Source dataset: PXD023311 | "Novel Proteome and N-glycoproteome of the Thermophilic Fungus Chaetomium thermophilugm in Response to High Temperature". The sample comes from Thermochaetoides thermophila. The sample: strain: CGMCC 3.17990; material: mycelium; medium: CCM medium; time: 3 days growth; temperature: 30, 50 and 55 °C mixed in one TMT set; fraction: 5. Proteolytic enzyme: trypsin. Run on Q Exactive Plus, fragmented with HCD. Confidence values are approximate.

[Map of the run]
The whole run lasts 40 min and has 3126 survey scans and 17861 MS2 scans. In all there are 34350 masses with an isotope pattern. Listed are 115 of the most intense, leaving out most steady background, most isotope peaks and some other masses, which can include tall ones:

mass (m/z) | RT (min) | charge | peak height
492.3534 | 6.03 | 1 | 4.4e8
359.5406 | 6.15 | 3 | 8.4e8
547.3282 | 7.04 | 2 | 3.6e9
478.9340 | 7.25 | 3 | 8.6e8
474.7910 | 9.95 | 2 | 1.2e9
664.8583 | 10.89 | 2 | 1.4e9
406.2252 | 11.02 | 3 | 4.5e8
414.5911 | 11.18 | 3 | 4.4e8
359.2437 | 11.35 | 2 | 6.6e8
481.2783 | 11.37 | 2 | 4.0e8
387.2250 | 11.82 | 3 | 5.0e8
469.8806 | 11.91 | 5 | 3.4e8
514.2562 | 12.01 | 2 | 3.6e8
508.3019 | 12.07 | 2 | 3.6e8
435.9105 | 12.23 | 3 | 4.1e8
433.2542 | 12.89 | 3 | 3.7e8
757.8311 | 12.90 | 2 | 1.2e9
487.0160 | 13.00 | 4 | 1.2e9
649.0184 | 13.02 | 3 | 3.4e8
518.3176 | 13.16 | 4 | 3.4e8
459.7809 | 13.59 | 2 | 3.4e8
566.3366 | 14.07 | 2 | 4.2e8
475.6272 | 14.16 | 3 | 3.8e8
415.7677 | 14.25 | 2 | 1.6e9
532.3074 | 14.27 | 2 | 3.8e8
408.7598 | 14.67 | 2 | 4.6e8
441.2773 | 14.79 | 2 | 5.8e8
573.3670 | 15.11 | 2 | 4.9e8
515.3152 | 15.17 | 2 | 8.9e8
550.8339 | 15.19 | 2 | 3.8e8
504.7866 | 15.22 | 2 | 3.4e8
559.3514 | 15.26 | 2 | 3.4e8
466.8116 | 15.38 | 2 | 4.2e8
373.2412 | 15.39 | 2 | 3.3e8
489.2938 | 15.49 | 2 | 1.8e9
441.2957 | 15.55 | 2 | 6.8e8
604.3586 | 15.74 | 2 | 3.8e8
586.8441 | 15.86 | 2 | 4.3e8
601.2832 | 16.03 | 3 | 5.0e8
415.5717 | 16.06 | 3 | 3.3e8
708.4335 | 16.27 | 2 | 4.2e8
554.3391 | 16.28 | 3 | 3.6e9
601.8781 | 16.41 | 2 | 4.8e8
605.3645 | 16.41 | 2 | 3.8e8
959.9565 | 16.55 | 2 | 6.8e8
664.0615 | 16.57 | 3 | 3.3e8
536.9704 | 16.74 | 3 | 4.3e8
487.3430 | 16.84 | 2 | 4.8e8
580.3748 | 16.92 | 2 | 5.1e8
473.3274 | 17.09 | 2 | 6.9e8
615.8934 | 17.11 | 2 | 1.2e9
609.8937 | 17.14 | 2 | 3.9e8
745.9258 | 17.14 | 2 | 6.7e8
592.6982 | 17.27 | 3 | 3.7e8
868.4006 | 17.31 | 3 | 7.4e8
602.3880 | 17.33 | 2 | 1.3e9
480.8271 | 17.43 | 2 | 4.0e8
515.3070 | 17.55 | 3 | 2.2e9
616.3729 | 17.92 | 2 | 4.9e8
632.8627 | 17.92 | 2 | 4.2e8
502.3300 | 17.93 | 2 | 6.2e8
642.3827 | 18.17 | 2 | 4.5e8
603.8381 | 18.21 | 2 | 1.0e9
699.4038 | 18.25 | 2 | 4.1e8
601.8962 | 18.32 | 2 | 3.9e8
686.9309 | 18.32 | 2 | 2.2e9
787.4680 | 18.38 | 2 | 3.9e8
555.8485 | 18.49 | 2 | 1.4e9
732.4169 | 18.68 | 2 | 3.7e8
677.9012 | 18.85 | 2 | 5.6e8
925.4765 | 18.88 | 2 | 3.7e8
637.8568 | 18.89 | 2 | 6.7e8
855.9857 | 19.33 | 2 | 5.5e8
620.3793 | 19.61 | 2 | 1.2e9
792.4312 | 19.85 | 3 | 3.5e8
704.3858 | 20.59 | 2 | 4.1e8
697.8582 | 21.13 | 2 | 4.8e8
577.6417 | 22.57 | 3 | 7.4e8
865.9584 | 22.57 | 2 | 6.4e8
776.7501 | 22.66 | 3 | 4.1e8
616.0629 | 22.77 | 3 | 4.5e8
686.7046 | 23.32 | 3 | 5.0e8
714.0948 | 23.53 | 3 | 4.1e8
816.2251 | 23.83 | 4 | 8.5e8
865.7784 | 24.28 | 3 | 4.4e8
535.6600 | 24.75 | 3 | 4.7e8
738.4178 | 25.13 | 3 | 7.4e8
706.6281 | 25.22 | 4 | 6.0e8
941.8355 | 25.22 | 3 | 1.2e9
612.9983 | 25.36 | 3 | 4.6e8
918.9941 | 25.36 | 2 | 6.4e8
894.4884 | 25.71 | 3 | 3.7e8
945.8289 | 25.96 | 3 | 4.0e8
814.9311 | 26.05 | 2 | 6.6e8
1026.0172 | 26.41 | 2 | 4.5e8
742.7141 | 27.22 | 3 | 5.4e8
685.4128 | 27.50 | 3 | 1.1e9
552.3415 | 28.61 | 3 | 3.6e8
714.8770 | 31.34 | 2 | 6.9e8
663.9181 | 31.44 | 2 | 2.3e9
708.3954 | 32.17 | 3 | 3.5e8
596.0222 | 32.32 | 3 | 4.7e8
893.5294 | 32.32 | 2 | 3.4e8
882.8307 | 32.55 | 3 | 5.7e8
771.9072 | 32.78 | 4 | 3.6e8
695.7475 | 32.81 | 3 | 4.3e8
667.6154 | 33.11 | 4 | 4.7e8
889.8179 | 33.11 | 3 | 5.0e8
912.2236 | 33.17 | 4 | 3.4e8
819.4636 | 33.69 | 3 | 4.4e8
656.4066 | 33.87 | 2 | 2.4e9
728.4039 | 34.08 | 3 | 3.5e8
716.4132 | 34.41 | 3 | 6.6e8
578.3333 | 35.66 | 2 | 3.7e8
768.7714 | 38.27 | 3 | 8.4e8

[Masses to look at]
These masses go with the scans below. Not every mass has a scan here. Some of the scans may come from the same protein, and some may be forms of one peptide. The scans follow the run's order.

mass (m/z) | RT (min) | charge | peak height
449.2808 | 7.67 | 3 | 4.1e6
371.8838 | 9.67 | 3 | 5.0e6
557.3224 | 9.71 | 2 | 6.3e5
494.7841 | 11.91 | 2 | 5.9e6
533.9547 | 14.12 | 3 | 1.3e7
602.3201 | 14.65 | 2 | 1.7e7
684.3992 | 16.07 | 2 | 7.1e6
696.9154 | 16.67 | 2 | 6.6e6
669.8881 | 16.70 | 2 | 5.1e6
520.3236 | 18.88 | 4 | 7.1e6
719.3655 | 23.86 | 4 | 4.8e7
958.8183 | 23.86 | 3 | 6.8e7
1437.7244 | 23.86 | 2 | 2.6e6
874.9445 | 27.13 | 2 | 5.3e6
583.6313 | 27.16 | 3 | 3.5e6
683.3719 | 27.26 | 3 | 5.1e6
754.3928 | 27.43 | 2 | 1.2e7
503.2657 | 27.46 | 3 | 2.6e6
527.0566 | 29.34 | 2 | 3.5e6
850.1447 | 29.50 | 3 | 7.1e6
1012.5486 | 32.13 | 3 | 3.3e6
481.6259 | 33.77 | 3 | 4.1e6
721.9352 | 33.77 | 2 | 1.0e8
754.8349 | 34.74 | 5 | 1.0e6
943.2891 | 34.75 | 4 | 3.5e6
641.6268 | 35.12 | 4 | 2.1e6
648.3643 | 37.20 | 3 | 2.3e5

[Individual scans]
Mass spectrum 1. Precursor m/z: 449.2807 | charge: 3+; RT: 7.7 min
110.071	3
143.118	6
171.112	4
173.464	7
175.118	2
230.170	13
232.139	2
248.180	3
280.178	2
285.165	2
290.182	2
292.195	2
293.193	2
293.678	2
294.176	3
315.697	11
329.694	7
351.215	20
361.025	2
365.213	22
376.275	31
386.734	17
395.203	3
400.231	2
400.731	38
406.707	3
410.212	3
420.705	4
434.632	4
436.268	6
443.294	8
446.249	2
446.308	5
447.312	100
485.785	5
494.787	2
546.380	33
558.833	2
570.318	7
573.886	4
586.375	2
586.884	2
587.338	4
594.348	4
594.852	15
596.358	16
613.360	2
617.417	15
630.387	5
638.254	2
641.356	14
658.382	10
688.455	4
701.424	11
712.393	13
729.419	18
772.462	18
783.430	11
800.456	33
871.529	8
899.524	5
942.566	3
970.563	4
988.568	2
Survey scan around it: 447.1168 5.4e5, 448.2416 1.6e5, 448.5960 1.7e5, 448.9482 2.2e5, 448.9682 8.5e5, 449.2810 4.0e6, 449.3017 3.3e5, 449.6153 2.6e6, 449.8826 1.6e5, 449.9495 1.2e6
Plausible peptides: {"[+229.1629]-RGSGAAAVAK[+229.1629]": "99%"}
From: ER membrane protein SH3 (CTHT_0067020, G0SGN8, Chaetomium thermophilum)
Peak labels:
internal-AV-CO	143.118
internal-AV	171.112
tag ion	230.170
b4²⁺	294.176
b5²⁺	329.694
b6²⁺	365.213
y1	376.275
b7²⁺	400.731
b2	443.294
y2	447.312
b9²⁺	485.785
y3	546.380
b4-NH3	570.318
y4	617.417
a5	630.387
b5-NH3	641.356
b5	658.382
y5	688.455
a6	701.424
b6-NH3	712.393
b6	729.419
a7	772.462
b7-NH3	783.430
b7	800.456
a8	871.529
b8	899.524
a9	942.566
b9	970.563

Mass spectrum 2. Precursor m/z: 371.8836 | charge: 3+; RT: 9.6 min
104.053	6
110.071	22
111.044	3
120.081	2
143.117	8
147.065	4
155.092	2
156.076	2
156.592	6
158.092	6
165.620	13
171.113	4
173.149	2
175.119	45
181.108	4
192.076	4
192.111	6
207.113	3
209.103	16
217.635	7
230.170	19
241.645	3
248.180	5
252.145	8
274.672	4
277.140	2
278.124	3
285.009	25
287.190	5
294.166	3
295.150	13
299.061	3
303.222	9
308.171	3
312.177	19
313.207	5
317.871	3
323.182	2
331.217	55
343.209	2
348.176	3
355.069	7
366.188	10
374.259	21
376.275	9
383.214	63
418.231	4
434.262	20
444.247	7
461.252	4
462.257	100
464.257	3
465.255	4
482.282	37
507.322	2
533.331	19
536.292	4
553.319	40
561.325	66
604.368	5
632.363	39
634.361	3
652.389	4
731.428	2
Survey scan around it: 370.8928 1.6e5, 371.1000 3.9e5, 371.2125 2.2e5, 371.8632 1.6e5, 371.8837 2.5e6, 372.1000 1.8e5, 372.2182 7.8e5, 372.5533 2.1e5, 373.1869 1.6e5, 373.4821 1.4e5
Plausible peptides: {"[+229.1629]-TMVAVAHR": "99%"}
From: Uncharacterized protein (CTHT_0057800, G0SCM9, Chaetomium thermophilum)
Peak labels:
Imm-M	104.053
Imm-H	110.071
internal-VA-CO	143.117
y2²⁺	156.592
y1-NH3	158.092
internal-VA	171.113
y1	175.119
internal-AH-CO	181.108
y3²⁺	192.111
internal-AH	209.103
tag ion	230.170
y4²⁺	241.645
y2-H2O	294.166
y2-NH3	295.150
a1	303.222
internal-VAH	308.171
y2	312.177
b1	331.217
y3-NH3	366.188
y3	383.214
a2	434.262
b2-H2O	444.247
b2	462.257
y4-NH3	465.255
y4	482.282
a3	533.331
y5-NH3	536.292
y5	553.319
b3	561.325
a4	604.368
b4	632.363
y6	652.389
b5	731.428

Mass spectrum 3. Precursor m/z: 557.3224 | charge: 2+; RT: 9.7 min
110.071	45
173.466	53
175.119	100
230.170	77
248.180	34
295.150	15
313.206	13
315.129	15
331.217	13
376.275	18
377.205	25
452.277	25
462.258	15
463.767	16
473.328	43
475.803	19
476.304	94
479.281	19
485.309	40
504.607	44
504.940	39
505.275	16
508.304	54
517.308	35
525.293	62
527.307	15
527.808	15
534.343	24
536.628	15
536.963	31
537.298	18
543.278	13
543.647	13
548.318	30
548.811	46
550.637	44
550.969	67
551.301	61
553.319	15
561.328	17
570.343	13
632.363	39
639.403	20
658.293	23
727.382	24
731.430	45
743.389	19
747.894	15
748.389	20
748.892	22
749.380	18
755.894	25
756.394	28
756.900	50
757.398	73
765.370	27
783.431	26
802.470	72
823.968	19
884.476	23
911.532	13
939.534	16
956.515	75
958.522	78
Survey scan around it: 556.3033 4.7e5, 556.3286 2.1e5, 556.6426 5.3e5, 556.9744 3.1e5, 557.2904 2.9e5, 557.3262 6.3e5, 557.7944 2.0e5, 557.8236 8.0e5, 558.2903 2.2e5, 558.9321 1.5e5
The same neutral mass as scan 2, in a different charge state and at about the same time. Recurring here: scan 2's b1, b2, b3, b4, b5, y1 and y5.
Plausible peptides: {"[+229.1629]-TMVAVAHR": "99%"}
From: Uncharacterized protein (CTHT_0057800, G0SCM9, Chaetomium thermophilum)
Peak labels:
Imm-H	110.071
y1	175.119
tag ion	230.170
y2-NH3	295.150
b1	331.217
b2	462.258
parent-H2O²⁺	548.318
parent-NH3²⁺	548.811
y5	553.319
b3	561.328
b4	632.363
b5	731.430
y7	783.431
b6	802.470
a7	911.532
b7	939.534

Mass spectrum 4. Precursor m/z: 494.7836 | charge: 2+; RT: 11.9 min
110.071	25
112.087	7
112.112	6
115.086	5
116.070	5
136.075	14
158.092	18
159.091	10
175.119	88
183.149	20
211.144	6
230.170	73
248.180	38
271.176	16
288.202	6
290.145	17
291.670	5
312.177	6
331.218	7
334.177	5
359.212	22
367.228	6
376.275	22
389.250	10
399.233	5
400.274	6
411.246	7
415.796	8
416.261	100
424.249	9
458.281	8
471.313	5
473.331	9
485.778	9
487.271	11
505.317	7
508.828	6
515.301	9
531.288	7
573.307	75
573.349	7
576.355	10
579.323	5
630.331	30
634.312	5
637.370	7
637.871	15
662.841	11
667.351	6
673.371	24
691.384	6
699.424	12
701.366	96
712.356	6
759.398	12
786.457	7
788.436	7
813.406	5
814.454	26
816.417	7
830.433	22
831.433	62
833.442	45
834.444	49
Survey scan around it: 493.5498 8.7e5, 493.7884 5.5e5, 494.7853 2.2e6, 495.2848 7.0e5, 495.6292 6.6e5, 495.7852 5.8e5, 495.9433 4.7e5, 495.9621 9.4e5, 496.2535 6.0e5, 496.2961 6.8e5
Plausible peptides: {"[+229.1629]-EVDGALR": "80%", "other": "20%"}
From: sphinganine-1-phosphate aldolase (CTHT_0007890, G0RZW7, Chaetomium thermophilum), if the peptide is right
Peak labels:
Imm-R-NH3	112.087
y1-NH3	158.092
y1	175.119
tag ion	230.170
y2-NH3	271.176
y2	288.202
a1	331.218
b1	359.212
y4-NH3	399.233
y4	416.261
b2	458.281
parent-H2O²⁺	485.778
y5	531.288
b3	573.307
b4	630.331
a5	673.371
b5	701.366
a6	786.457
b6	814.454
Probably mixed in: [+229.1629]-HGWGC[+57.0215]K[+229.1629]PDAEK[+229.1629], 4+, precursor 493.77. Ions: y1 376.275, b2 424.249, y2 505.317, y3 576.355, b4 667.351, y4 691.384, y5 788.436

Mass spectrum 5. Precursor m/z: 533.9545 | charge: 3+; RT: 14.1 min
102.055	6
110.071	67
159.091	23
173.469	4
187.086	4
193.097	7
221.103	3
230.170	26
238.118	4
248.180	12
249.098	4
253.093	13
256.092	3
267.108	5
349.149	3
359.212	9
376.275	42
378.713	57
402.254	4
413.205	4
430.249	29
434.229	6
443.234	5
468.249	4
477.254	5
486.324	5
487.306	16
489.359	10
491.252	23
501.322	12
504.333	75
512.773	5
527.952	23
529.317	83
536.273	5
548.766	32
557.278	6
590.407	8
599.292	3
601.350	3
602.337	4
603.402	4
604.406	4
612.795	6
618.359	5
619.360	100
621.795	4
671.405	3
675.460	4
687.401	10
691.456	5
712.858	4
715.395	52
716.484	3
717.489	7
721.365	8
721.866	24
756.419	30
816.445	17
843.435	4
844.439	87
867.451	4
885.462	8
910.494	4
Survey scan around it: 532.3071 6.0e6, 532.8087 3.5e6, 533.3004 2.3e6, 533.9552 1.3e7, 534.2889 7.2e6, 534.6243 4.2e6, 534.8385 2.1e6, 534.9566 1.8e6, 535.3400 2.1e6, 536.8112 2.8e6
Plausible peptides: {"[+229.1629]-EAVWEHDQK[+229.1629]": "99%"}
From: pyridoxal kinase (CTHT_0061020, G0SF71, Chaetomium thermophilum)
Peak labels:
Imm-E	102.055
Imm-H	110.071
Imm-W	159.091
tag ion	230.170
internal-EH-H2O	249.098
internal-HD	253.093
internal-EH	267.108
b1	359.212
y1	376.275
y4²⁺	378.713
a2	402.254
b2	430.249
y5-H2O²⁺	434.229
y5²⁺	443.234
y2-H2O	486.324
y2-NH3	487.306
b6²⁺	491.252
a3	501.322
y2	504.333
parent-H2O³⁺	527.952
b3	529.317
y6²⁺	536.273
b7²⁺	548.766
y3-H2O	601.350
y3-NH3	602.337
b8²⁺	612.795
y3	619.360
a4	687.401
b4	715.395
y4	756.419
a5	816.445
b5	844.439
y5-H2O	867.451
y5	885.462

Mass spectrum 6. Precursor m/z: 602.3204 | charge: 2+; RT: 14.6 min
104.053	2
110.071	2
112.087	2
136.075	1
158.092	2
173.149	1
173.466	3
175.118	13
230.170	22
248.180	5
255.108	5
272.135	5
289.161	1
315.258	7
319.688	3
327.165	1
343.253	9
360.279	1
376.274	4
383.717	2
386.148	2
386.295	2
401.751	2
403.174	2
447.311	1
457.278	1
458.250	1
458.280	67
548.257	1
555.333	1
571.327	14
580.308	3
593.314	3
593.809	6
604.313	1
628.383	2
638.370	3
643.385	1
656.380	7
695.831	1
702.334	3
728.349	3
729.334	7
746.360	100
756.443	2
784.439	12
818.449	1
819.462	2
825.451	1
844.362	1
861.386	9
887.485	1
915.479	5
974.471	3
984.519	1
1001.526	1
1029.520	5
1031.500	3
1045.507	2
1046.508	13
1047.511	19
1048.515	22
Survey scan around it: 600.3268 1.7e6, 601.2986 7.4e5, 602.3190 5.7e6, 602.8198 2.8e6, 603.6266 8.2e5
Plausible peptides: {"[+229.1629]-IDPTQMNR": "99%"}
From: Putative GTP binding protein (CTHT_0012160, G0S131, Chaetomium thermophilum)
Peak labels:
Imm-M	104.053
Imm-R-NH3	112.087
y1-NH3	158.092
y1	175.118
tag ion	230.170
y2-NH3	272.135
y2	289.161
a1	315.258
internal-PTQ	327.165
b1	343.253
y3-NH3	403.174
b2	458.280
y4	548.257
b3	555.333
parent-H2O²⁺	593.314
parent-NH3²⁺	593.809
a4	628.383
b4-H2O	638.370
b4	656.380
y6-H2O	728.349
y6-NH3	729.334
y6	746.360
a5	756.443
b5	784.439
y7-NH3	844.362
y7	861.386
a6	887.485
b6	915.479
a7	1001.526
b7	1029.520

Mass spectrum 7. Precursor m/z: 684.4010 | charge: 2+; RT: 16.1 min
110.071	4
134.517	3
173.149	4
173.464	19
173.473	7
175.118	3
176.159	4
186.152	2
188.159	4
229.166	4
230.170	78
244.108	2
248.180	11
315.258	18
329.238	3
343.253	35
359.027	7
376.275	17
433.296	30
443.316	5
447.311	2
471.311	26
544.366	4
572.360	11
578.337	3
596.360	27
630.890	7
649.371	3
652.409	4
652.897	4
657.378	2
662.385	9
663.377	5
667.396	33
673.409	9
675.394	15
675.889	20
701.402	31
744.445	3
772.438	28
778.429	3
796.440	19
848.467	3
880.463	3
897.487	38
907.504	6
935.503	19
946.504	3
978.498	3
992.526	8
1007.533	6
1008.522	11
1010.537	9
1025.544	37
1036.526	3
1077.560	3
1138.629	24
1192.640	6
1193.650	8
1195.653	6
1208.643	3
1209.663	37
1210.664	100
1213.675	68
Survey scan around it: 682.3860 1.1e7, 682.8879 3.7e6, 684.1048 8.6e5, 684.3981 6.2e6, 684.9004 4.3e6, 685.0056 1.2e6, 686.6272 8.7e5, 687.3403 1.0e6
Plausible peptides: {"[+229.1629]-LQTEAYGK[+229.1629]": "99%"}
From: sphinganine-1-phosphate aldolase (CTHT_0007890, G0RZW7, Chaetomium thermophilum)
Peak labels:
tag ion	230.170
a1	315.258
b1	343.253
y1	376.275
y2	433.296
a2	443.316
b2	471.311
a3	544.366
b3	572.360
y3	596.360
y4	667.396
a4	673.409
parent-H2O²⁺	675.394
parent-NH3²⁺	675.889
b4	701.402
a5	744.445
b5	772.438
y5-H2O	778.429
y5	796.440
y6-NH3	880.463
y6	897.487
a6	907.504
b6	935.503
b7	992.526
y7-H2O	1007.533
y7-NH3	1008.522
y7	1025.544

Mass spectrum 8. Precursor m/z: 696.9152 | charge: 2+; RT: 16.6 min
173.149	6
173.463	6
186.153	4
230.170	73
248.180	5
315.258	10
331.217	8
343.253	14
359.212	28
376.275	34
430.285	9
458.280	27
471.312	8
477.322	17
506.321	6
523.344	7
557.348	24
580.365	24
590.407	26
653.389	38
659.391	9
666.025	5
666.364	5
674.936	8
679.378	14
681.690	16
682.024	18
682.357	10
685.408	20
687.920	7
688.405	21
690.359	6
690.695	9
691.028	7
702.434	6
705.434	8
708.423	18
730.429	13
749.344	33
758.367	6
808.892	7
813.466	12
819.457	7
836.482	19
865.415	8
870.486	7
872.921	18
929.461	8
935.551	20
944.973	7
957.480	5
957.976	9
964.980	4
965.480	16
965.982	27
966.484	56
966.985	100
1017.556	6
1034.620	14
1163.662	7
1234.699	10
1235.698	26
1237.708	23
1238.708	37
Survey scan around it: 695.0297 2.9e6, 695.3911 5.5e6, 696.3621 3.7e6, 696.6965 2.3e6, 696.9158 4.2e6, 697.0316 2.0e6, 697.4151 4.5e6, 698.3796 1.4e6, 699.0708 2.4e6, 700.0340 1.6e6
Plausible peptides: {"[+229.1629]-EVVQQGFK[+229.1629]": "99%"}
From: WW domain-containing protein (CTHT_0053840, G0SBJ9, Chaetomium thermophilum)
Peak labels:
tag ion	230.170
a1	331.217
b1	359.212
y1	376.275
a2	430.285
b2	458.280
y2-NH3	506.321
y2	523.344
b3	557.348
y3	580.365
b4	685.408
parent-NH3²⁺	688.405
y4	708.423
b5	813.466
y5-NH3	819.457
y5	836.482
b6	870.486
y6	935.551
b7	1017.556
y7	1034.620

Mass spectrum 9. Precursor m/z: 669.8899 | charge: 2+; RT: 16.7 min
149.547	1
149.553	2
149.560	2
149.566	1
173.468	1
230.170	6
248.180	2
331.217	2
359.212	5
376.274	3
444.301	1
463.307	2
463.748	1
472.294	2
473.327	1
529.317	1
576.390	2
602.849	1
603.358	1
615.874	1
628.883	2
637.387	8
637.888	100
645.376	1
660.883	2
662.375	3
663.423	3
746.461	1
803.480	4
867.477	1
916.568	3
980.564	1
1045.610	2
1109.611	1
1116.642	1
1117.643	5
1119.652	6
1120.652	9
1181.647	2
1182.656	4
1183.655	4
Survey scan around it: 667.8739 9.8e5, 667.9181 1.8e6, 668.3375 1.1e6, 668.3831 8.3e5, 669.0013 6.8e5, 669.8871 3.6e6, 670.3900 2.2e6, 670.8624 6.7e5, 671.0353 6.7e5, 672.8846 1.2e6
Plausible peptides: {"[+229.1629]-ELGM[+15.9949]SLSK[+229.1629]": "90%"}
From: Nucleolar protein 58 (CTHT_0006520, G0RYF6, Chaetomium thermophilum)
Peak labels:
tag ion	230.170
a1	331.217
b1	359.212
y1	376.274
a2	444.301
y2	463.307
b2	472.294
b3	529.317
y3	576.390
parent-CH4SO²⁺	637.888
parent-H2O²⁺	660.883
y4	663.423
y5-CH4SO	746.461
y6-CH4SO	803.480
y6	867.477
y7-CH4SO	916.568
y7	980.564

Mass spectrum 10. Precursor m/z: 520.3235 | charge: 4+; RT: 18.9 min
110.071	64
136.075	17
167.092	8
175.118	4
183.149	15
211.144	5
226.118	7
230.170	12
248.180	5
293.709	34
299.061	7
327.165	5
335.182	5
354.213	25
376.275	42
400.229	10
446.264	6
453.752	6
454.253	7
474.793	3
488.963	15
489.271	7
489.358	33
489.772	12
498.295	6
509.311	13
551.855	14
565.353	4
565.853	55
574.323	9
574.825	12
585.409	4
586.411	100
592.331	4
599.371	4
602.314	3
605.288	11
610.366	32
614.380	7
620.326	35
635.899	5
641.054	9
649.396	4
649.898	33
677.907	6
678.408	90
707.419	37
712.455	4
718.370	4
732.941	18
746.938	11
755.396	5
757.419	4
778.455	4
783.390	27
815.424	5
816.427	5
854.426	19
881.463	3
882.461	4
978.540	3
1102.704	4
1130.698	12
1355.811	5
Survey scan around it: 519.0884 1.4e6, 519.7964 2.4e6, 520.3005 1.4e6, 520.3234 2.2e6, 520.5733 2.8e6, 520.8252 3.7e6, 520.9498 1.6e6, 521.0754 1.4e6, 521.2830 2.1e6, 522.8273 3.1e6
Plausible peptides: {"[+229.1629]-IK[+229.1629]EMGLPAGHPLK[+229.1629]": "99%"}
From: Histidine--tRNA ligase, mitochondrial (CTHT_0057790, G0SCM8, Chaetomium thermophilum)
Peak labels:
Imm-H	110.071
internal-LP-CO	183.149
internal-LP	211.144
internal-PAG	226.118
tag ion	230.170
y3²⁺	293.709
y1	376.275
y7²⁺	474.793
y2	489.358
b10³⁺	498.295
b5²⁺	509.311
b6²⁺	565.853
y3	586.411
b7²⁺	614.380
b8²⁺	649.898
b9²⁺	678.408
b10²⁺	746.938
a6	1102.704
b6	1130.698
b9	1355.811

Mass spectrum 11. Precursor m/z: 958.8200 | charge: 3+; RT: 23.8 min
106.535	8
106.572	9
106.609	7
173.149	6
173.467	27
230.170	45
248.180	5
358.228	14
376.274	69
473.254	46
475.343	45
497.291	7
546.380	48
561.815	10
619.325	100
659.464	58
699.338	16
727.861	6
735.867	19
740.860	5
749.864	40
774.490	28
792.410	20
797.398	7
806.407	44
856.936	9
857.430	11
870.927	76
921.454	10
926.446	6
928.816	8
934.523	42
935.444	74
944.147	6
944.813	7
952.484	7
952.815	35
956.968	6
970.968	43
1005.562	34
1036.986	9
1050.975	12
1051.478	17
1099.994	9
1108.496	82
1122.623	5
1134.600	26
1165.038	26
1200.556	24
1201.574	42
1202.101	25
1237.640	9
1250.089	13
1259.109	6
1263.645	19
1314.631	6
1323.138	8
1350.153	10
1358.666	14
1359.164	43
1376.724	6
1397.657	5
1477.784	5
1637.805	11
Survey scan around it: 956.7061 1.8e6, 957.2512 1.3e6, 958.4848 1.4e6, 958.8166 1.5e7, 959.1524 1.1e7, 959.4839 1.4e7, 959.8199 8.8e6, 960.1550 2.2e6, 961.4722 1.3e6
Plausible peptides: {"[+229.1629]-QDYK[+229.1629]EDC[+57.0215]TLEEAC[+57.0215]DLAVK[+229.1629]": "99%"}
From: Proteasome subunit alpha type (CTHT_0064110, G0SEK9, Chaetomium thermophilum)
Peak labels:
tag ion	230.170
b1	358.228
y1	376.274
b2	473.254
y2	475.343
b4²⁺	497.291
y3	546.380
b5²⁺	561.815
b6²⁺	619.325
y4	659.464
b7²⁺	699.338
b8-H2O²⁺	740.860
b8²⁺	749.864
y5	774.490
b9-H2O²⁺	797.398
b9²⁺	806.407
b10²⁺	870.927
b11-H2O²⁺	926.446
y6	934.523
b11²⁺	935.444
parent-H2O³⁺	952.815
b12²⁺	970.968
y7	1005.562
b13²⁺	1050.975
b13²⁺ iso1	1051.478
b14²⁺	1108.496
b5	1122.623
y8	1134.600
b15²⁺	1165.038
b16²⁺	1200.556
b6	1237.640
b17²⁺	1250.089
y17²⁺	1259.109
y9	1263.645
y10	1376.724
y11	1477.784
y12	1637.805

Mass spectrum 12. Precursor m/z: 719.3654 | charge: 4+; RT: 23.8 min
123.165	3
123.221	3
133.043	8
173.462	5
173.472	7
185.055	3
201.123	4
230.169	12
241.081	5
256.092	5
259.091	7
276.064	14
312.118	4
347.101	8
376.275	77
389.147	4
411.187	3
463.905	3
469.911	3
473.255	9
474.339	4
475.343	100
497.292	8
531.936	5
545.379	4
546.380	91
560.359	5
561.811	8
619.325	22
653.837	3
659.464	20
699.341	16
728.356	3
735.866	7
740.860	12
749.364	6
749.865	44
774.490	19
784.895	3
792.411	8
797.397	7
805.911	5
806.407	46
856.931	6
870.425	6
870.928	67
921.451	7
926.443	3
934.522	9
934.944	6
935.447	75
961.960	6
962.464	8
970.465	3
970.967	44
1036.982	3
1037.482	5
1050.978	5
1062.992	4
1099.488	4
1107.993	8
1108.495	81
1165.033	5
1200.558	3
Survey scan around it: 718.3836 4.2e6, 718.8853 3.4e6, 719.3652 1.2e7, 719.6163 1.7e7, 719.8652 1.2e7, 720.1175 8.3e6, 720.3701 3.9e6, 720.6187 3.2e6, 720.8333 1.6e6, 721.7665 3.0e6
Same neutral mass as scan 11, at another charge and at about the same time. The peaks in common include scan 11's b15²⁺, b16²⁺, y1, y2, y3, y4, y5 and y6.
Plausible peptides: {"[+229.1629]-QDYK[+229.1629]EDC[+57.0215]TLEEAC[+57.0215]DLAVK[+229.1629]": "99%"}
From: Proteasome subunit alpha type (CTHT_0064110, G0SEK9, Chaetomium thermophilum)
Peak labels:
Imm-C(cam)	133.043
tag ion	230.169
internal-EE-H2O	241.081
internal-EE	259.091
internal-DC[+57.0215]	276.064
internal-AC[+57.0215]D	347.101
y1	376.275
internal-C[+57.0215]DL	389.147
b2	473.255
y2	475.343
b4²⁺	497.292
y3	546.380
b5²⁺	561.811
b6²⁺	619.325
y4	659.464
b7²⁺	699.341
b8-H2O²⁺	740.860
b8²⁺	749.865
y5	774.490
b9-H2O²⁺	797.397
b9²⁺	806.407
b10²⁺	870.928
b11-H2O²⁺	926.443
y6	934.522
b11²⁺	935.447
b12-H2O²⁺	961.960
b12-H2O²⁺ iso1	962.464
b12²⁺	970.967
b13²⁺	1050.978
b14-H2O²⁺	1099.488
b14²⁺	1108.495
b15²⁺	1165.033
b16²⁺	1200.558

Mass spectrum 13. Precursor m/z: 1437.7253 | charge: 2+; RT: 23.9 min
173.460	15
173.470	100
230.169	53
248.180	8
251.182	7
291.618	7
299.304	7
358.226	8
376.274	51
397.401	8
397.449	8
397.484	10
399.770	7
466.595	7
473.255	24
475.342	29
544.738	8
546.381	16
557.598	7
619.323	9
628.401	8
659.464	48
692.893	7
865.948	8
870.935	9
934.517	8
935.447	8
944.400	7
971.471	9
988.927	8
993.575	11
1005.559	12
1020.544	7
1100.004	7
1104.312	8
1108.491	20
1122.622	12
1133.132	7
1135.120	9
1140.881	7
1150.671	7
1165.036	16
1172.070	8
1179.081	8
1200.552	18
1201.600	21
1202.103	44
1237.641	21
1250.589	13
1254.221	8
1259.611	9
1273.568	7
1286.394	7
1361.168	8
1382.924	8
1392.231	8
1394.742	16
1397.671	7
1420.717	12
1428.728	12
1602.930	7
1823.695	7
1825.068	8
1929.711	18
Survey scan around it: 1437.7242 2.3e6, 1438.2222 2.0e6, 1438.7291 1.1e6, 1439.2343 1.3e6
Same neutral mass as scan 11, at another charge and at about the same time. Shared peaks include scan 11's b15²⁺, b16²⁺, y1, y2, y3, y4, y6 and y7.
Plausible peptides: {"[+229.1629]-QDYK[+229.1629]EDC[+57.0215]TLEEAC[+57.0215]DLAVK[+229.1629]": "99%"}
From: Proteasome subunit alpha type (CTHT_0064110, G0SEK9, Chaetomium thermophilum)
Peak labels:
tag ion	230.169
b1	358.226
y1	376.274
b2	473.255
y2	475.342
y3	546.381
y4	659.464
b10²⁺	870.935
y6	934.517
b11²⁺	935.447
b4	993.575
y7	1005.559
b14²⁺	1108.491
b5	1122.622
b15²⁺	1165.036
b16²⁺	1200.552
y16²⁺	1201.600
y16²⁺ iso1	1202.103
b6	1237.641
y17-NH3²⁺	1250.589
b7	1397.671
parent-H2O²⁺	1428.728

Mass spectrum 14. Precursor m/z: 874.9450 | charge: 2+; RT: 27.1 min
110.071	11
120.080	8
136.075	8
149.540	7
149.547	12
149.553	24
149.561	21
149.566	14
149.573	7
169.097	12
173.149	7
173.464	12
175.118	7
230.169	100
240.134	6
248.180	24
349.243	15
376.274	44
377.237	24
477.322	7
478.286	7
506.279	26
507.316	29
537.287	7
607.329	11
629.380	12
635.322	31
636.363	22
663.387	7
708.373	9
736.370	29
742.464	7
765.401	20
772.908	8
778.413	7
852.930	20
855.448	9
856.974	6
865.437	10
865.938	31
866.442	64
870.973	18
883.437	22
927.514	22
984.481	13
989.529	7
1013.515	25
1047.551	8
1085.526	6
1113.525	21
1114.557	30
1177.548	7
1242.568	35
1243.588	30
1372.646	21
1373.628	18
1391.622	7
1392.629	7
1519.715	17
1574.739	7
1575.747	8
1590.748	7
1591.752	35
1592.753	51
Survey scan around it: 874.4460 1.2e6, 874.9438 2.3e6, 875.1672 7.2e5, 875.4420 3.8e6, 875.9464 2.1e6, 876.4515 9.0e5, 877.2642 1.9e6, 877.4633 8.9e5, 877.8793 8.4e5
Plausible peptides: {"[+229.1629]-FEETFTEEMK[+229.1629]": "99%"}
From: Putative GTP binding protein (CTHT_0012160, G0S131, Chaetomium thermophilum)
Peak labels:
Imm-F	120.080
tag ion	230.169
a1	349.243
y1	376.274
b1	377.237
a2	478.286
b2	506.279
y2	507.316
a3	607.329
b3	635.322
y3	636.363
a4	708.373
b4	736.370
y4	765.401
a5	855.448
parent-H2O²⁺	865.938
y5	866.442
b5	883.437
b6	984.481
y6	1013.515
a7	1085.526
b7	1113.525
y7	1114.557
b8	1242.568
y9	1372.646

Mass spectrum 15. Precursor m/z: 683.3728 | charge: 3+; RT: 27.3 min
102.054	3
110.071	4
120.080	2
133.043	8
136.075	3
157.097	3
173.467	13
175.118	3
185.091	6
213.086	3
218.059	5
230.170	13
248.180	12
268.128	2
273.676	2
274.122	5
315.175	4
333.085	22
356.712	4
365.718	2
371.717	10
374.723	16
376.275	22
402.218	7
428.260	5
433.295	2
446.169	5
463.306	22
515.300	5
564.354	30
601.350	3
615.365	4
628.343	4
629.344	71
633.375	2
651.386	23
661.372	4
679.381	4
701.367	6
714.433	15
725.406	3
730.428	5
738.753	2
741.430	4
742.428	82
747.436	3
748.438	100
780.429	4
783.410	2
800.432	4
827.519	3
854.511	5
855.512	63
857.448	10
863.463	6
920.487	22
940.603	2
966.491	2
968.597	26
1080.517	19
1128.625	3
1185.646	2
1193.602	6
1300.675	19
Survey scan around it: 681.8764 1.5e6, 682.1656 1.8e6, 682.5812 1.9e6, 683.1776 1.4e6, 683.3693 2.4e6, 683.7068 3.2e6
Plausible peptides: {"[+229.1629]-GDINILLC[+57.0215]GDPSTSK[+229.1629]": "99%"}
From: DNA replication licensing factor MCM4 (CTHT_0057150, G0SCG6, Chaetomium thermophilum)
Peak labels:
Imm-C(cam)	133.043
internal-PS-CO	157.097
internal-PS	185.091
internal-DP	213.086
internal-C[+57.0215]G	218.059
tag ion	230.170
y3-H2O²⁺	273.676
internal-LC[+57.0215]	274.122
internal-C[+57.0215]GD	333.085
y5-H2O²⁺	365.718
y5²⁺	374.723
y1	376.275
b2	402.218
internal-LC[+57.0215]GD	446.169
y2	463.306
b3	515.300
y3	564.354
a4	601.350
b4	629.344
y4-H2O	633.375
y4	651.386
a5	714.433
b5-NH3	725.406
y5-H2O	730.428
b5	742.428
y5	748.438
a6	827.519
b6	855.512
y6	863.463
y7	920.487
a7	940.603
b7	968.597
y8	1080.517
b8	1128.625
b9	1185.646
y9	1193.602
b10	1300.675

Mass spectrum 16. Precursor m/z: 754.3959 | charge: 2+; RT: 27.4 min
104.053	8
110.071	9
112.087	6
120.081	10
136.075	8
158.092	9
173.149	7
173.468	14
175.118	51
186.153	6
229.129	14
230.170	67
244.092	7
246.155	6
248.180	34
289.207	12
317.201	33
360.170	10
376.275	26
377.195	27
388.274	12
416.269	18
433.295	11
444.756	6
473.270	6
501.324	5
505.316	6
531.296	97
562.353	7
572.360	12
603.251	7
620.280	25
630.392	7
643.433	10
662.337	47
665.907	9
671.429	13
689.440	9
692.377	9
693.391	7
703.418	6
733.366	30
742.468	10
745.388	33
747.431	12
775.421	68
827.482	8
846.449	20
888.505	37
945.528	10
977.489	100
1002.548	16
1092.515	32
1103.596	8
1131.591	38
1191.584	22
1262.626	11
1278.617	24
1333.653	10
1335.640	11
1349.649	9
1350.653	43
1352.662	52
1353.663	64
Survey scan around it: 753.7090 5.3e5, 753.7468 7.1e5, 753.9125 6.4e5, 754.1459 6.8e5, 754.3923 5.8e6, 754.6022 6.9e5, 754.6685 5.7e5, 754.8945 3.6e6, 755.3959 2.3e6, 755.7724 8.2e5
Plausible peptides: {"[+229.1629]-SVDMLLGGEMAR": "99%"}
From: Nucleoporin NUP170 (NUP170, G0S7B6, Chaetomium thermophilum)
Peak labels:
Imm-M	104.053
Imm-R-NH3	112.087
y1-NH3	158.092
y1	175.118
y2-NH3	229.129
tag ion	230.170
internal-GGE	244.092
y2	246.155
a1	289.207
b1	317.201
y3-NH3	360.170
y3	377.195
a2	388.274
b2	416.269
b3	531.296
y6-NH3	603.251
y6	620.280
b4	662.337
y7	733.366
parent-H2O²⁺	745.388
a5	747.431
b5	775.421
y8	846.449
b6	888.505
b7	945.528
y9	977.489
b8	1002.548
y10	1092.515
a9	1103.596
b9	1131.591
y11	1191.584
b10	1262.626

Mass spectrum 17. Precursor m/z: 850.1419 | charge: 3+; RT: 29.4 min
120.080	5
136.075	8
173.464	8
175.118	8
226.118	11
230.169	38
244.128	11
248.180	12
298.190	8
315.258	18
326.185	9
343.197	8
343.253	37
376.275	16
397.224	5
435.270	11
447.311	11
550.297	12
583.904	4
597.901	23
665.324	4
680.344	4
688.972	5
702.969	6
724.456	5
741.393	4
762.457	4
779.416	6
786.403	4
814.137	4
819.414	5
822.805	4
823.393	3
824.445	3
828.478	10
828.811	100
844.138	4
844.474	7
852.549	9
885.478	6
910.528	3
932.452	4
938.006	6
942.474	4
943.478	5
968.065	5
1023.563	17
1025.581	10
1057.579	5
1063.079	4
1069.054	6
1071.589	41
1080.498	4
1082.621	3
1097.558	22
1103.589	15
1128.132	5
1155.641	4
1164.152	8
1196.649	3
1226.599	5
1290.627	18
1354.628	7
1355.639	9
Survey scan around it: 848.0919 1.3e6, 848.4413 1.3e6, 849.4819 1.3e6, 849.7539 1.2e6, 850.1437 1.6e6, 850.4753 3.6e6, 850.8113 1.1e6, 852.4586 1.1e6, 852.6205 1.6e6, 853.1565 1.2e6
Plausible peptides: {"[+229.1629]-LPGINIK[+229.1629]PISGSM[+15.9949]TDDLFR": "90%"}
From: Nucleolar protein 58 (CTHT_0006520, G0RYF6, Chaetomium thermophilum)
Peak labels:
Imm-F	120.080
y1	175.118
tag ion	230.169
a1	315.258
b1	343.253
y3	435.270
y4	550.297
b7²⁺	597.901
y5	665.324
b9²⁺	702.969
b5	724.456
parent-CH4SO³⁺	828.811
parent-H2O³⁺	844.138
parent-NH3³⁺	844.474
internal-PGINIK[+229.1629]	852.549
b16²⁺	1057.579
y18-CH4SO²⁺	1071.589
y10-CH4SO	1080.498
y18²⁺	1103.589
y12-CH4SO	1290.627
y12	1354.628
y12 iso1	1355.639

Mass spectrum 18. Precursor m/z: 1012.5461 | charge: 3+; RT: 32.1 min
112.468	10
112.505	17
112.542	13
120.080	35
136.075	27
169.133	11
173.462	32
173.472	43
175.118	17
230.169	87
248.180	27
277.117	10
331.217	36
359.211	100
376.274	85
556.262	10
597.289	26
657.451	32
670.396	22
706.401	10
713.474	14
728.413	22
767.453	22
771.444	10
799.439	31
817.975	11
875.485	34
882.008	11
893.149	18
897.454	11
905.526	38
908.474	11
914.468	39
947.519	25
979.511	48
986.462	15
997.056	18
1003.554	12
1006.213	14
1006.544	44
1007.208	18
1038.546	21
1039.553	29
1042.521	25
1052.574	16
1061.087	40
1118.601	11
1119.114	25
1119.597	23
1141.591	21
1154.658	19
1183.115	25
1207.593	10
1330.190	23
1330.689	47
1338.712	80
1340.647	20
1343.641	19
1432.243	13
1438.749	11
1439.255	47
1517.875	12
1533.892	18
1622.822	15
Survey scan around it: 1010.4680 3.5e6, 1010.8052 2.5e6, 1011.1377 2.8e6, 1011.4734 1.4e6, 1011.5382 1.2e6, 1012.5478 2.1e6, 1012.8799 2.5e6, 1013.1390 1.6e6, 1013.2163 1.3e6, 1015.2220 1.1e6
Plausible peptides: {"[+229.1629]-EPTLEDQVMQTPYLVRPFGLDK[+229.1629] picked at isotope +1": "99%"}
From: DNA replication licensing factor MCM4 (CTHT_0057150, G0SCG6, Chaetomium thermophilum)
Peak labels:
Imm-F	120.080
Imm-Y	136.075
tag ion	230.169
a1	331.217
b1	359.211
y1	376.274
internal-PTLED	556.262
b4	670.396
y11²⁺	767.453
a5	771.444
b5	799.439
y12²⁺	817.975
y13²⁺	882.008
y6	905.526
b6	914.468
y14²⁺	947.519
y15²⁺	997.056
parent-H2O³⁺	1006.213
parent-NH3³⁺	1006.544
b7	1042.521
y16-NH3²⁺	1052.574
y16²⁺	1061.087
y17²⁺	1118.601
b8	1141.591
y18²⁺	1183.115
b21²⁺	1330.190
b21²⁺ iso1	1330.689
y21²⁺	1338.712
y11	1533.892

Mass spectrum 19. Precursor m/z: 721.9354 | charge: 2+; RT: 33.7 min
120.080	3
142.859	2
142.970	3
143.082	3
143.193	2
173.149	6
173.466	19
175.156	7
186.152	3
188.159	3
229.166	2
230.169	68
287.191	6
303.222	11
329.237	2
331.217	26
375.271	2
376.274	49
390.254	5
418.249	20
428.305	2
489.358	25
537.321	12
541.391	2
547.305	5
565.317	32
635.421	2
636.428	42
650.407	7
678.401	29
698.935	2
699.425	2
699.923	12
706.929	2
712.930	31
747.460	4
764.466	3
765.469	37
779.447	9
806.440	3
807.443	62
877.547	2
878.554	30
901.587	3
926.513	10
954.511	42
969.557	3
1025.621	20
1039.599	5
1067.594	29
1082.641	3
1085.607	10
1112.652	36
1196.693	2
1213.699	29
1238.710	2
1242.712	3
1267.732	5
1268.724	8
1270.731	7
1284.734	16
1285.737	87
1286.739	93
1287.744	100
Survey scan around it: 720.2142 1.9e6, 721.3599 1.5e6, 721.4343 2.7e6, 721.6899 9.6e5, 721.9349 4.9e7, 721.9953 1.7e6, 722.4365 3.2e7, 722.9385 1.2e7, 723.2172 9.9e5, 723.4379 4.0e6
Plausible peptides: {"[+229.1629]-TSFLEFLK[+229.1629]": "99%"}
From: Putative GTP binding protein (CTHT_0012160, G0S131, Chaetomium thermophilum)
Peak labels:
Imm-F	120.080
tag ion	230.169
a1	303.222
b1	331.217
y1	376.274
a2	390.254
b2	418.249
y2	489.358
a3	537.321
b3-H2O	547.305
b3	565.317
y3	636.428
a4	650.407
b4	678.401
parent-H2O²⁺	712.930
y4-H2O	747.460
y4	765.469
a5	779.447
b5	807.443
y5	878.554
a6	926.513
b6	954.511
y6	1025.621
a7	1039.599
b7	1067.594
y7	1112.652

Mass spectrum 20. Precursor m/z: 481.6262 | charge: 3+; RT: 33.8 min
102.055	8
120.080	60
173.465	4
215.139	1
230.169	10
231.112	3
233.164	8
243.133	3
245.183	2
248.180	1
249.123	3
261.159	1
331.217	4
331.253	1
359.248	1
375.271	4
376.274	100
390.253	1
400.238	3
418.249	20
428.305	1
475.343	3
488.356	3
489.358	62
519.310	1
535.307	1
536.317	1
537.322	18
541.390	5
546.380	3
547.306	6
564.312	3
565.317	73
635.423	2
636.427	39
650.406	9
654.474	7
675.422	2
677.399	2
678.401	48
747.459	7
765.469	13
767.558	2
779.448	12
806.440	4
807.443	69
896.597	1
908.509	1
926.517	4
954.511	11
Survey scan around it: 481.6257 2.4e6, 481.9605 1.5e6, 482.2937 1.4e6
The same neutral mass as scan 19, in a different charge state and at about the same time. Recurring here: scan 19's b3, b4, b5, b6, y1, y2, y3 and y4.
Plausible peptides: {"[+229.1629]-TSFLEFLK[+229.1629]": "99%"}
From: Putative GTP binding protein (CTHT_0012160, G0S131, Chaetomium thermophilum)
Peak labels:
Imm-E	102.055
Imm-F	120.080
internal-LE-CO	215.139
tag ion	230.169
internal-FL-CO	233.164
internal-LE	243.133
y2²⁺	245.183
internal-FL	261.159
b1	331.217
y1-NH3	359.248
y1	376.274
a2	390.253
b2-H2O	400.238
b2	418.249
y2	489.358
a3	537.322
b3-H2O	547.306
b3	565.317
y3	636.427
a4	650.406
b4	678.401
y4-H2O	747.459
y4	765.469
a5	779.448
b5	807.443
a6	926.517
b6	954.511

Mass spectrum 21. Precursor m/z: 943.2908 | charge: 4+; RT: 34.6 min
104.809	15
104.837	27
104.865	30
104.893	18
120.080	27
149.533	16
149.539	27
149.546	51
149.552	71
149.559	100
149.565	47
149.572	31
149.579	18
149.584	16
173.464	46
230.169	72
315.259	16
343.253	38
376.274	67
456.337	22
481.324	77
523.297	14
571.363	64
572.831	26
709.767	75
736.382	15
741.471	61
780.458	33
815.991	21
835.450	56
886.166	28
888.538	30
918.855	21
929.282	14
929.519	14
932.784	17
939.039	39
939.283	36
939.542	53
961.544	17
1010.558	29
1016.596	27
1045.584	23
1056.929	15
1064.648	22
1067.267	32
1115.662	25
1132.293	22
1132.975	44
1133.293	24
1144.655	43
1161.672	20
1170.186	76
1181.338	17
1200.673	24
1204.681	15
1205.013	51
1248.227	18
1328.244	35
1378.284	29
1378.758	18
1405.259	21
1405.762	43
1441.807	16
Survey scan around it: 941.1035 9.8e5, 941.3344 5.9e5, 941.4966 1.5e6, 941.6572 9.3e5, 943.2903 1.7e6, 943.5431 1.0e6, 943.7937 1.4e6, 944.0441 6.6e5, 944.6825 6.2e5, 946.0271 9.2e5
Plausible peptides: {"[+229.1629]-ILDGLFQVC[+57.0215]GVPDNLIRPISSAVDK[+229.1629]LDK[+229.1629]": "90%"}
From: Histidine--tRNA ligase, mitochondrial (CTHT_0057790, G0SCM8, Chaetomium thermophilum)
Peak labels:
Imm-F	120.080
tag ion	230.169
a1	315.259
b1	343.253
y1	376.274
b2	456.337
y4²⁺	481.324
b3	571.363
y15³⁺	709.767
b5	741.471
y17³⁺	780.458
y11²⁺	815.991
b6	888.538
y21³⁺	918.855
parent-NH3⁴⁺	939.039
parent-NH3⁴⁺ iso1	939.283
parent-NH3⁴⁺ iso2	939.542
y22³⁺	961.544
y23³⁺	1010.558
b7	1016.596
y25³⁺	1067.267
b8	1115.662
b27³⁺	1132.293
y17-NH3²⁺	1161.672
y17²⁺	1170.186
y19²⁺	1248.227
y20²⁺	1328.244
b24²⁺	1405.259
b24²⁺ iso1	1405.762
y22²⁺	1441.807

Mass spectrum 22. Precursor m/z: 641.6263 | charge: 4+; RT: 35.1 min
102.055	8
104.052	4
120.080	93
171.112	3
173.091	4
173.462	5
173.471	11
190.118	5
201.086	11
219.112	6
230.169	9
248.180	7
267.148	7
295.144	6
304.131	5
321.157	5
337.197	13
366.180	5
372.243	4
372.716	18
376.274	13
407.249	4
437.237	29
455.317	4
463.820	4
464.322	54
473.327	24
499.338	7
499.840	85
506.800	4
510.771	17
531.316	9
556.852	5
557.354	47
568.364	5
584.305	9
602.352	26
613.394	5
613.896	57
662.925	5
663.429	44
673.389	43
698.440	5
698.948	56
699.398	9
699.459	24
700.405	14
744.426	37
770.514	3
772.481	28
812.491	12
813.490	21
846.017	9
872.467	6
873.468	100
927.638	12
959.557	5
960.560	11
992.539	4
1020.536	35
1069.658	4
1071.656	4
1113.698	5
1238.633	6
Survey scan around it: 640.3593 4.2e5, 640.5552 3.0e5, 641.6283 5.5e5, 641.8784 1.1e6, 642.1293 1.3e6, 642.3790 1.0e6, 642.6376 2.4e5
Plausible peptides: {"[+229.1629]-AMVAAAEFFAVIDAPK[+229.1629]PK[+229.1629]": "99%"}
From: Uncharacterized protein (CTHT_0057800, G0SCM9, Chaetomium thermophilum)
Peak labels:
Imm-E	102.055
Imm-M	104.052
Imm-F	120.080
internal-VA	171.112
internal-AE-CO	173.091
internal-AE	201.086
internal-FA	219.112
tag ion	230.169
internal-FF-CO	267.148
internal-FF	295.144
internal-FFA	366.180
y1	376.274
y2-H2O	455.317
y4²⁺	464.322
y2	473.327
y5²⁺	499.840
b3	531.316
y6²⁺	557.354
b4	602.352
y7²⁺	613.896
y8²⁺	663.429
b5	673.389
y9²⁺	698.948
b6	744.426
y10²⁺	772.481
y11²⁺	846.017
b7	873.468
y4	927.638
a8	992.539
b8	1020.536
y6	1113.698
b10	1238.633

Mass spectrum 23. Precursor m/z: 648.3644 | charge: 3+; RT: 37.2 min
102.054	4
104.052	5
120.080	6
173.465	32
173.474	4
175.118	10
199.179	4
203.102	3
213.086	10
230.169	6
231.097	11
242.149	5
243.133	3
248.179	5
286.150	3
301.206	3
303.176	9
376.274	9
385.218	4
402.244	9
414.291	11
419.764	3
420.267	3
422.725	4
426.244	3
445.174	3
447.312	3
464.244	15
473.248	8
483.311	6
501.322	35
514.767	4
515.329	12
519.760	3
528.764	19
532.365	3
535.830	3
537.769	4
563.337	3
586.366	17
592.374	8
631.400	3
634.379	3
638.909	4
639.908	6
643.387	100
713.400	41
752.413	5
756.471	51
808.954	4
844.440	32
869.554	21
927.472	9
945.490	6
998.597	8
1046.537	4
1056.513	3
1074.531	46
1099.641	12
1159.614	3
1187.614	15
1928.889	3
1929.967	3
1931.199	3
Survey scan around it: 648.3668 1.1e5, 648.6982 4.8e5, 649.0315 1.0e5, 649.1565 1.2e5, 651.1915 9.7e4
Plausible peptides: {"[+229.1629]-AISPN[+0.9840]MTELIGALVGAR": "98%"}
From: Nucleolar protein 58 (CTHT_0006520, G0RYF6, Chaetomium thermophilum)
Peak labels:
Imm-E	102.054
Imm-M	104.052
y1	175.118
internal-TE-CO	203.102
internal-PN[+0.9840]	213.086
tag ion	230.169
internal-TE	231.097
internal-IGA	242.149
internal-EL	243.133
y3-NH3	286.150
b1	301.206
y3	303.176
y4-NH3	385.218
y4	402.244
b2	414.291
internal-PN[+0.9840]MT	445.174
b3-H2O	483.311
b3	501.322
y5	515.329
y6	586.366
y7	643.387
b5	713.400
y8	756.471
b6	844.440
y9	869.554
b7-H2O	927.472
b7	945.490
y10	998.597
a8	1046.537
b8-H2O	1056.513
b8	1074.531
y11	1099.641
a9	1159.614
b9	1187.614

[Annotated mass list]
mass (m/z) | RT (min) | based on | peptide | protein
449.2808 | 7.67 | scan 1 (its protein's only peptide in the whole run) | [+229.1629]-RGSGAAAVAK[+229.1629] | ER membrane protein SH3 (G0SGN8) (rests on one peptide)
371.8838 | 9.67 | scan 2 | [+229.1629]-TMVAVAHR | Uncharacterized protein (G0SCM9)
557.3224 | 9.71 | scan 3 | [+229.1629]-TMVAVAHR | Uncharacterized protein (G0SCM9)
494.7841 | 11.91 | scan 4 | [+229.1629]-EVDGALR (uncertain) | sphinganine-1-phosphate aldolase (G0RZW7), if the peptide is right
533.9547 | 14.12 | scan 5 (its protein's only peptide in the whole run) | [+229.1629]-EAVWEHDQK[+229.1629] | pyridoxal kinase (G0SF71) (rests on one peptide)
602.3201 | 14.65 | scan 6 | [+229.1629]-IDPTQMNR | Putative GTP binding protein (G0S131)
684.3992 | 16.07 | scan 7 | [+229.1629]-LQTEAYGK[+229.1629] | sphinganine-1-phosphate aldolase (G0RZW7)
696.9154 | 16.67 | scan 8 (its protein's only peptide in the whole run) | [+229.1629]-EVVQQGFK[+229.1629] | WW domain-containing protein (G0SBJ9) (rests on one peptide)
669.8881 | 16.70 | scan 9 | [+229.1629]-ELGM[+15.9949]SLSK[+229.1629] | Nucleolar protein 58 (G0RYF6)
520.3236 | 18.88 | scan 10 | [+229.1629]-IK[+229.1629]EMGLPAGHPLK[+229.1629] | Histidine--tRNA ligase, mitochondrial (G0SCM8)
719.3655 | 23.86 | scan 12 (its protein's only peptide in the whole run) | [+229.1629]-QDYK[+229.1629]EDC[+57.0215]TLEEAC[+57.0215]DLAVK[+229.1629] | Proteasome subunit alpha type (G0SEK9) (rests on one peptide)
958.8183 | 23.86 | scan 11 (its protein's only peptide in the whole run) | [+229.1629]-QDYK[+229.1629]EDC[+57.0215]TLEEAC[+57.0215]DLAVK[+229.1629] | Proteasome subunit alpha type (G0SEK9) (rests on one peptide)
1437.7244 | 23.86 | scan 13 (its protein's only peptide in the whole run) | [+229.1629]-QDYK[+229.1629]EDC[+57.0215]TLEEAC[+57.0215]DLAVK[+229.1629] | Proteasome subunit alpha type (G0SEK9) (rests on one peptide)
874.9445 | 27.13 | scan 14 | [+229.1629]-FEETFTEEMK[+229.1629] | Putative GTP binding protein (G0S131)
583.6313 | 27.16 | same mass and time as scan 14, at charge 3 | [+229.1629]-FEETFTEEMK[+229.1629] | Putative GTP binding protein (G0S131)
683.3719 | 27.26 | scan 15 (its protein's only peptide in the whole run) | [+229.1629]-GDINILLC[+57.0215]GDPSTSK[+229.1629] | DNA replication licensing factor MCM4 (G0SCG6) (rests on one peptide)
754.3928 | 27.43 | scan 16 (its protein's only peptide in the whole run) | [+229.1629]-SVDMLLGGEMAR | NUP170 (rests on one peptide)
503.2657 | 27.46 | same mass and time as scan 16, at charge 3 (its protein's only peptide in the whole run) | [+229.1629]-SVDMLLGGEMAR | NUP170 (rests on one peptide)
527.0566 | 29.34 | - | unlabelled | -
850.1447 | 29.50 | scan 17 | [+229.1629]-LPGINIK[+229.1629]PISGSM[+15.9949]TDDLFR | Nucleolar protein 58 (G0RYF6)
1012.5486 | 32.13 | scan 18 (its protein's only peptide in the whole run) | [+229.1629]-EPTLEDQVMQTPYLVRPFGLDK[+229.1629] picked at isotope +1 | DNA replication licensing factor MCM4 (G0SCG6) (rests on one peptide)
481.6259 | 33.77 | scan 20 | [+229.1629]-TSFLEFLK[+229.1629] | Putative GTP binding protein (G0S131)
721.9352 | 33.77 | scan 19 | [+229.1629]-TSFLEFLK[+229.1629] | Putative GTP binding protein (G0S131)
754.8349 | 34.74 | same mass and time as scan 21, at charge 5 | [+229.1629]-ILDGLFQVC[+57.0215]GVPDNLIRPISSAVDK[+229.1629]LDK[+229.1629] | Histidine--tRNA ligase, mitochondrial (G0SCM8)
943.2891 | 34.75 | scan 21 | [+229.1629]-ILDGLFQVC[+57.0215]GVPDNLIRPISSAVDK[+229.1629]LDK[+229.1629] | Histidine--tRNA ligase, mitochondrial (G0SCM8)
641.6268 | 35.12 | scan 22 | [+229.1629]-AMVAAAEFFAVIDAPK[+229.1629]PK[+229.1629] | Uncharacterized protein (G0SCM9)
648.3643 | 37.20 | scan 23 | [+229.1629]-AISPN[+0.9840]MTELIGALVGAR | Nucleolar protein 58 (G0RYF6)

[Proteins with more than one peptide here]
- Scans 2, 3 and 22: 2 peptides of Uncharacterized protein (CTHT_0057800, G0SCM9, Chaetomium thermophilum). These scans cover residues 366-383 and 1271-1278 of its 1323 residues.
- Scans 6, 14, 19 and 20: 3 peptides of Putative GTP binding protein (CTHT_0012160, G0S131, Chaetomium thermophilum). These scans cover residues 72-79, 160-167 and 241-250 of its 525 residues.
- Scans 9, 17 and 23: 3 peptides of Nucleolar protein 58 (CTHT_0006520, G0RYF6, Chaetomium thermophilum). These scans cover residues 102-120, 284-300 and 509-516 of its 582 residues.
- Scans 10 and 21: 2 peptides of Histidine--tRNA ligase, mitochondrial (CTHT_0057790, G0SCM8, Chaetomium thermophilum). These scans cover residues 168-195 and 457-469 of its 520 residues.
- Scans 15 and 18: 2 peptides of DNA replication licensing factor MCM4 (CTHT_0057150, G0SCG6, Chaetomium thermophilum). These scans cover residues 362-383 and 639-653 of its 1017 residues.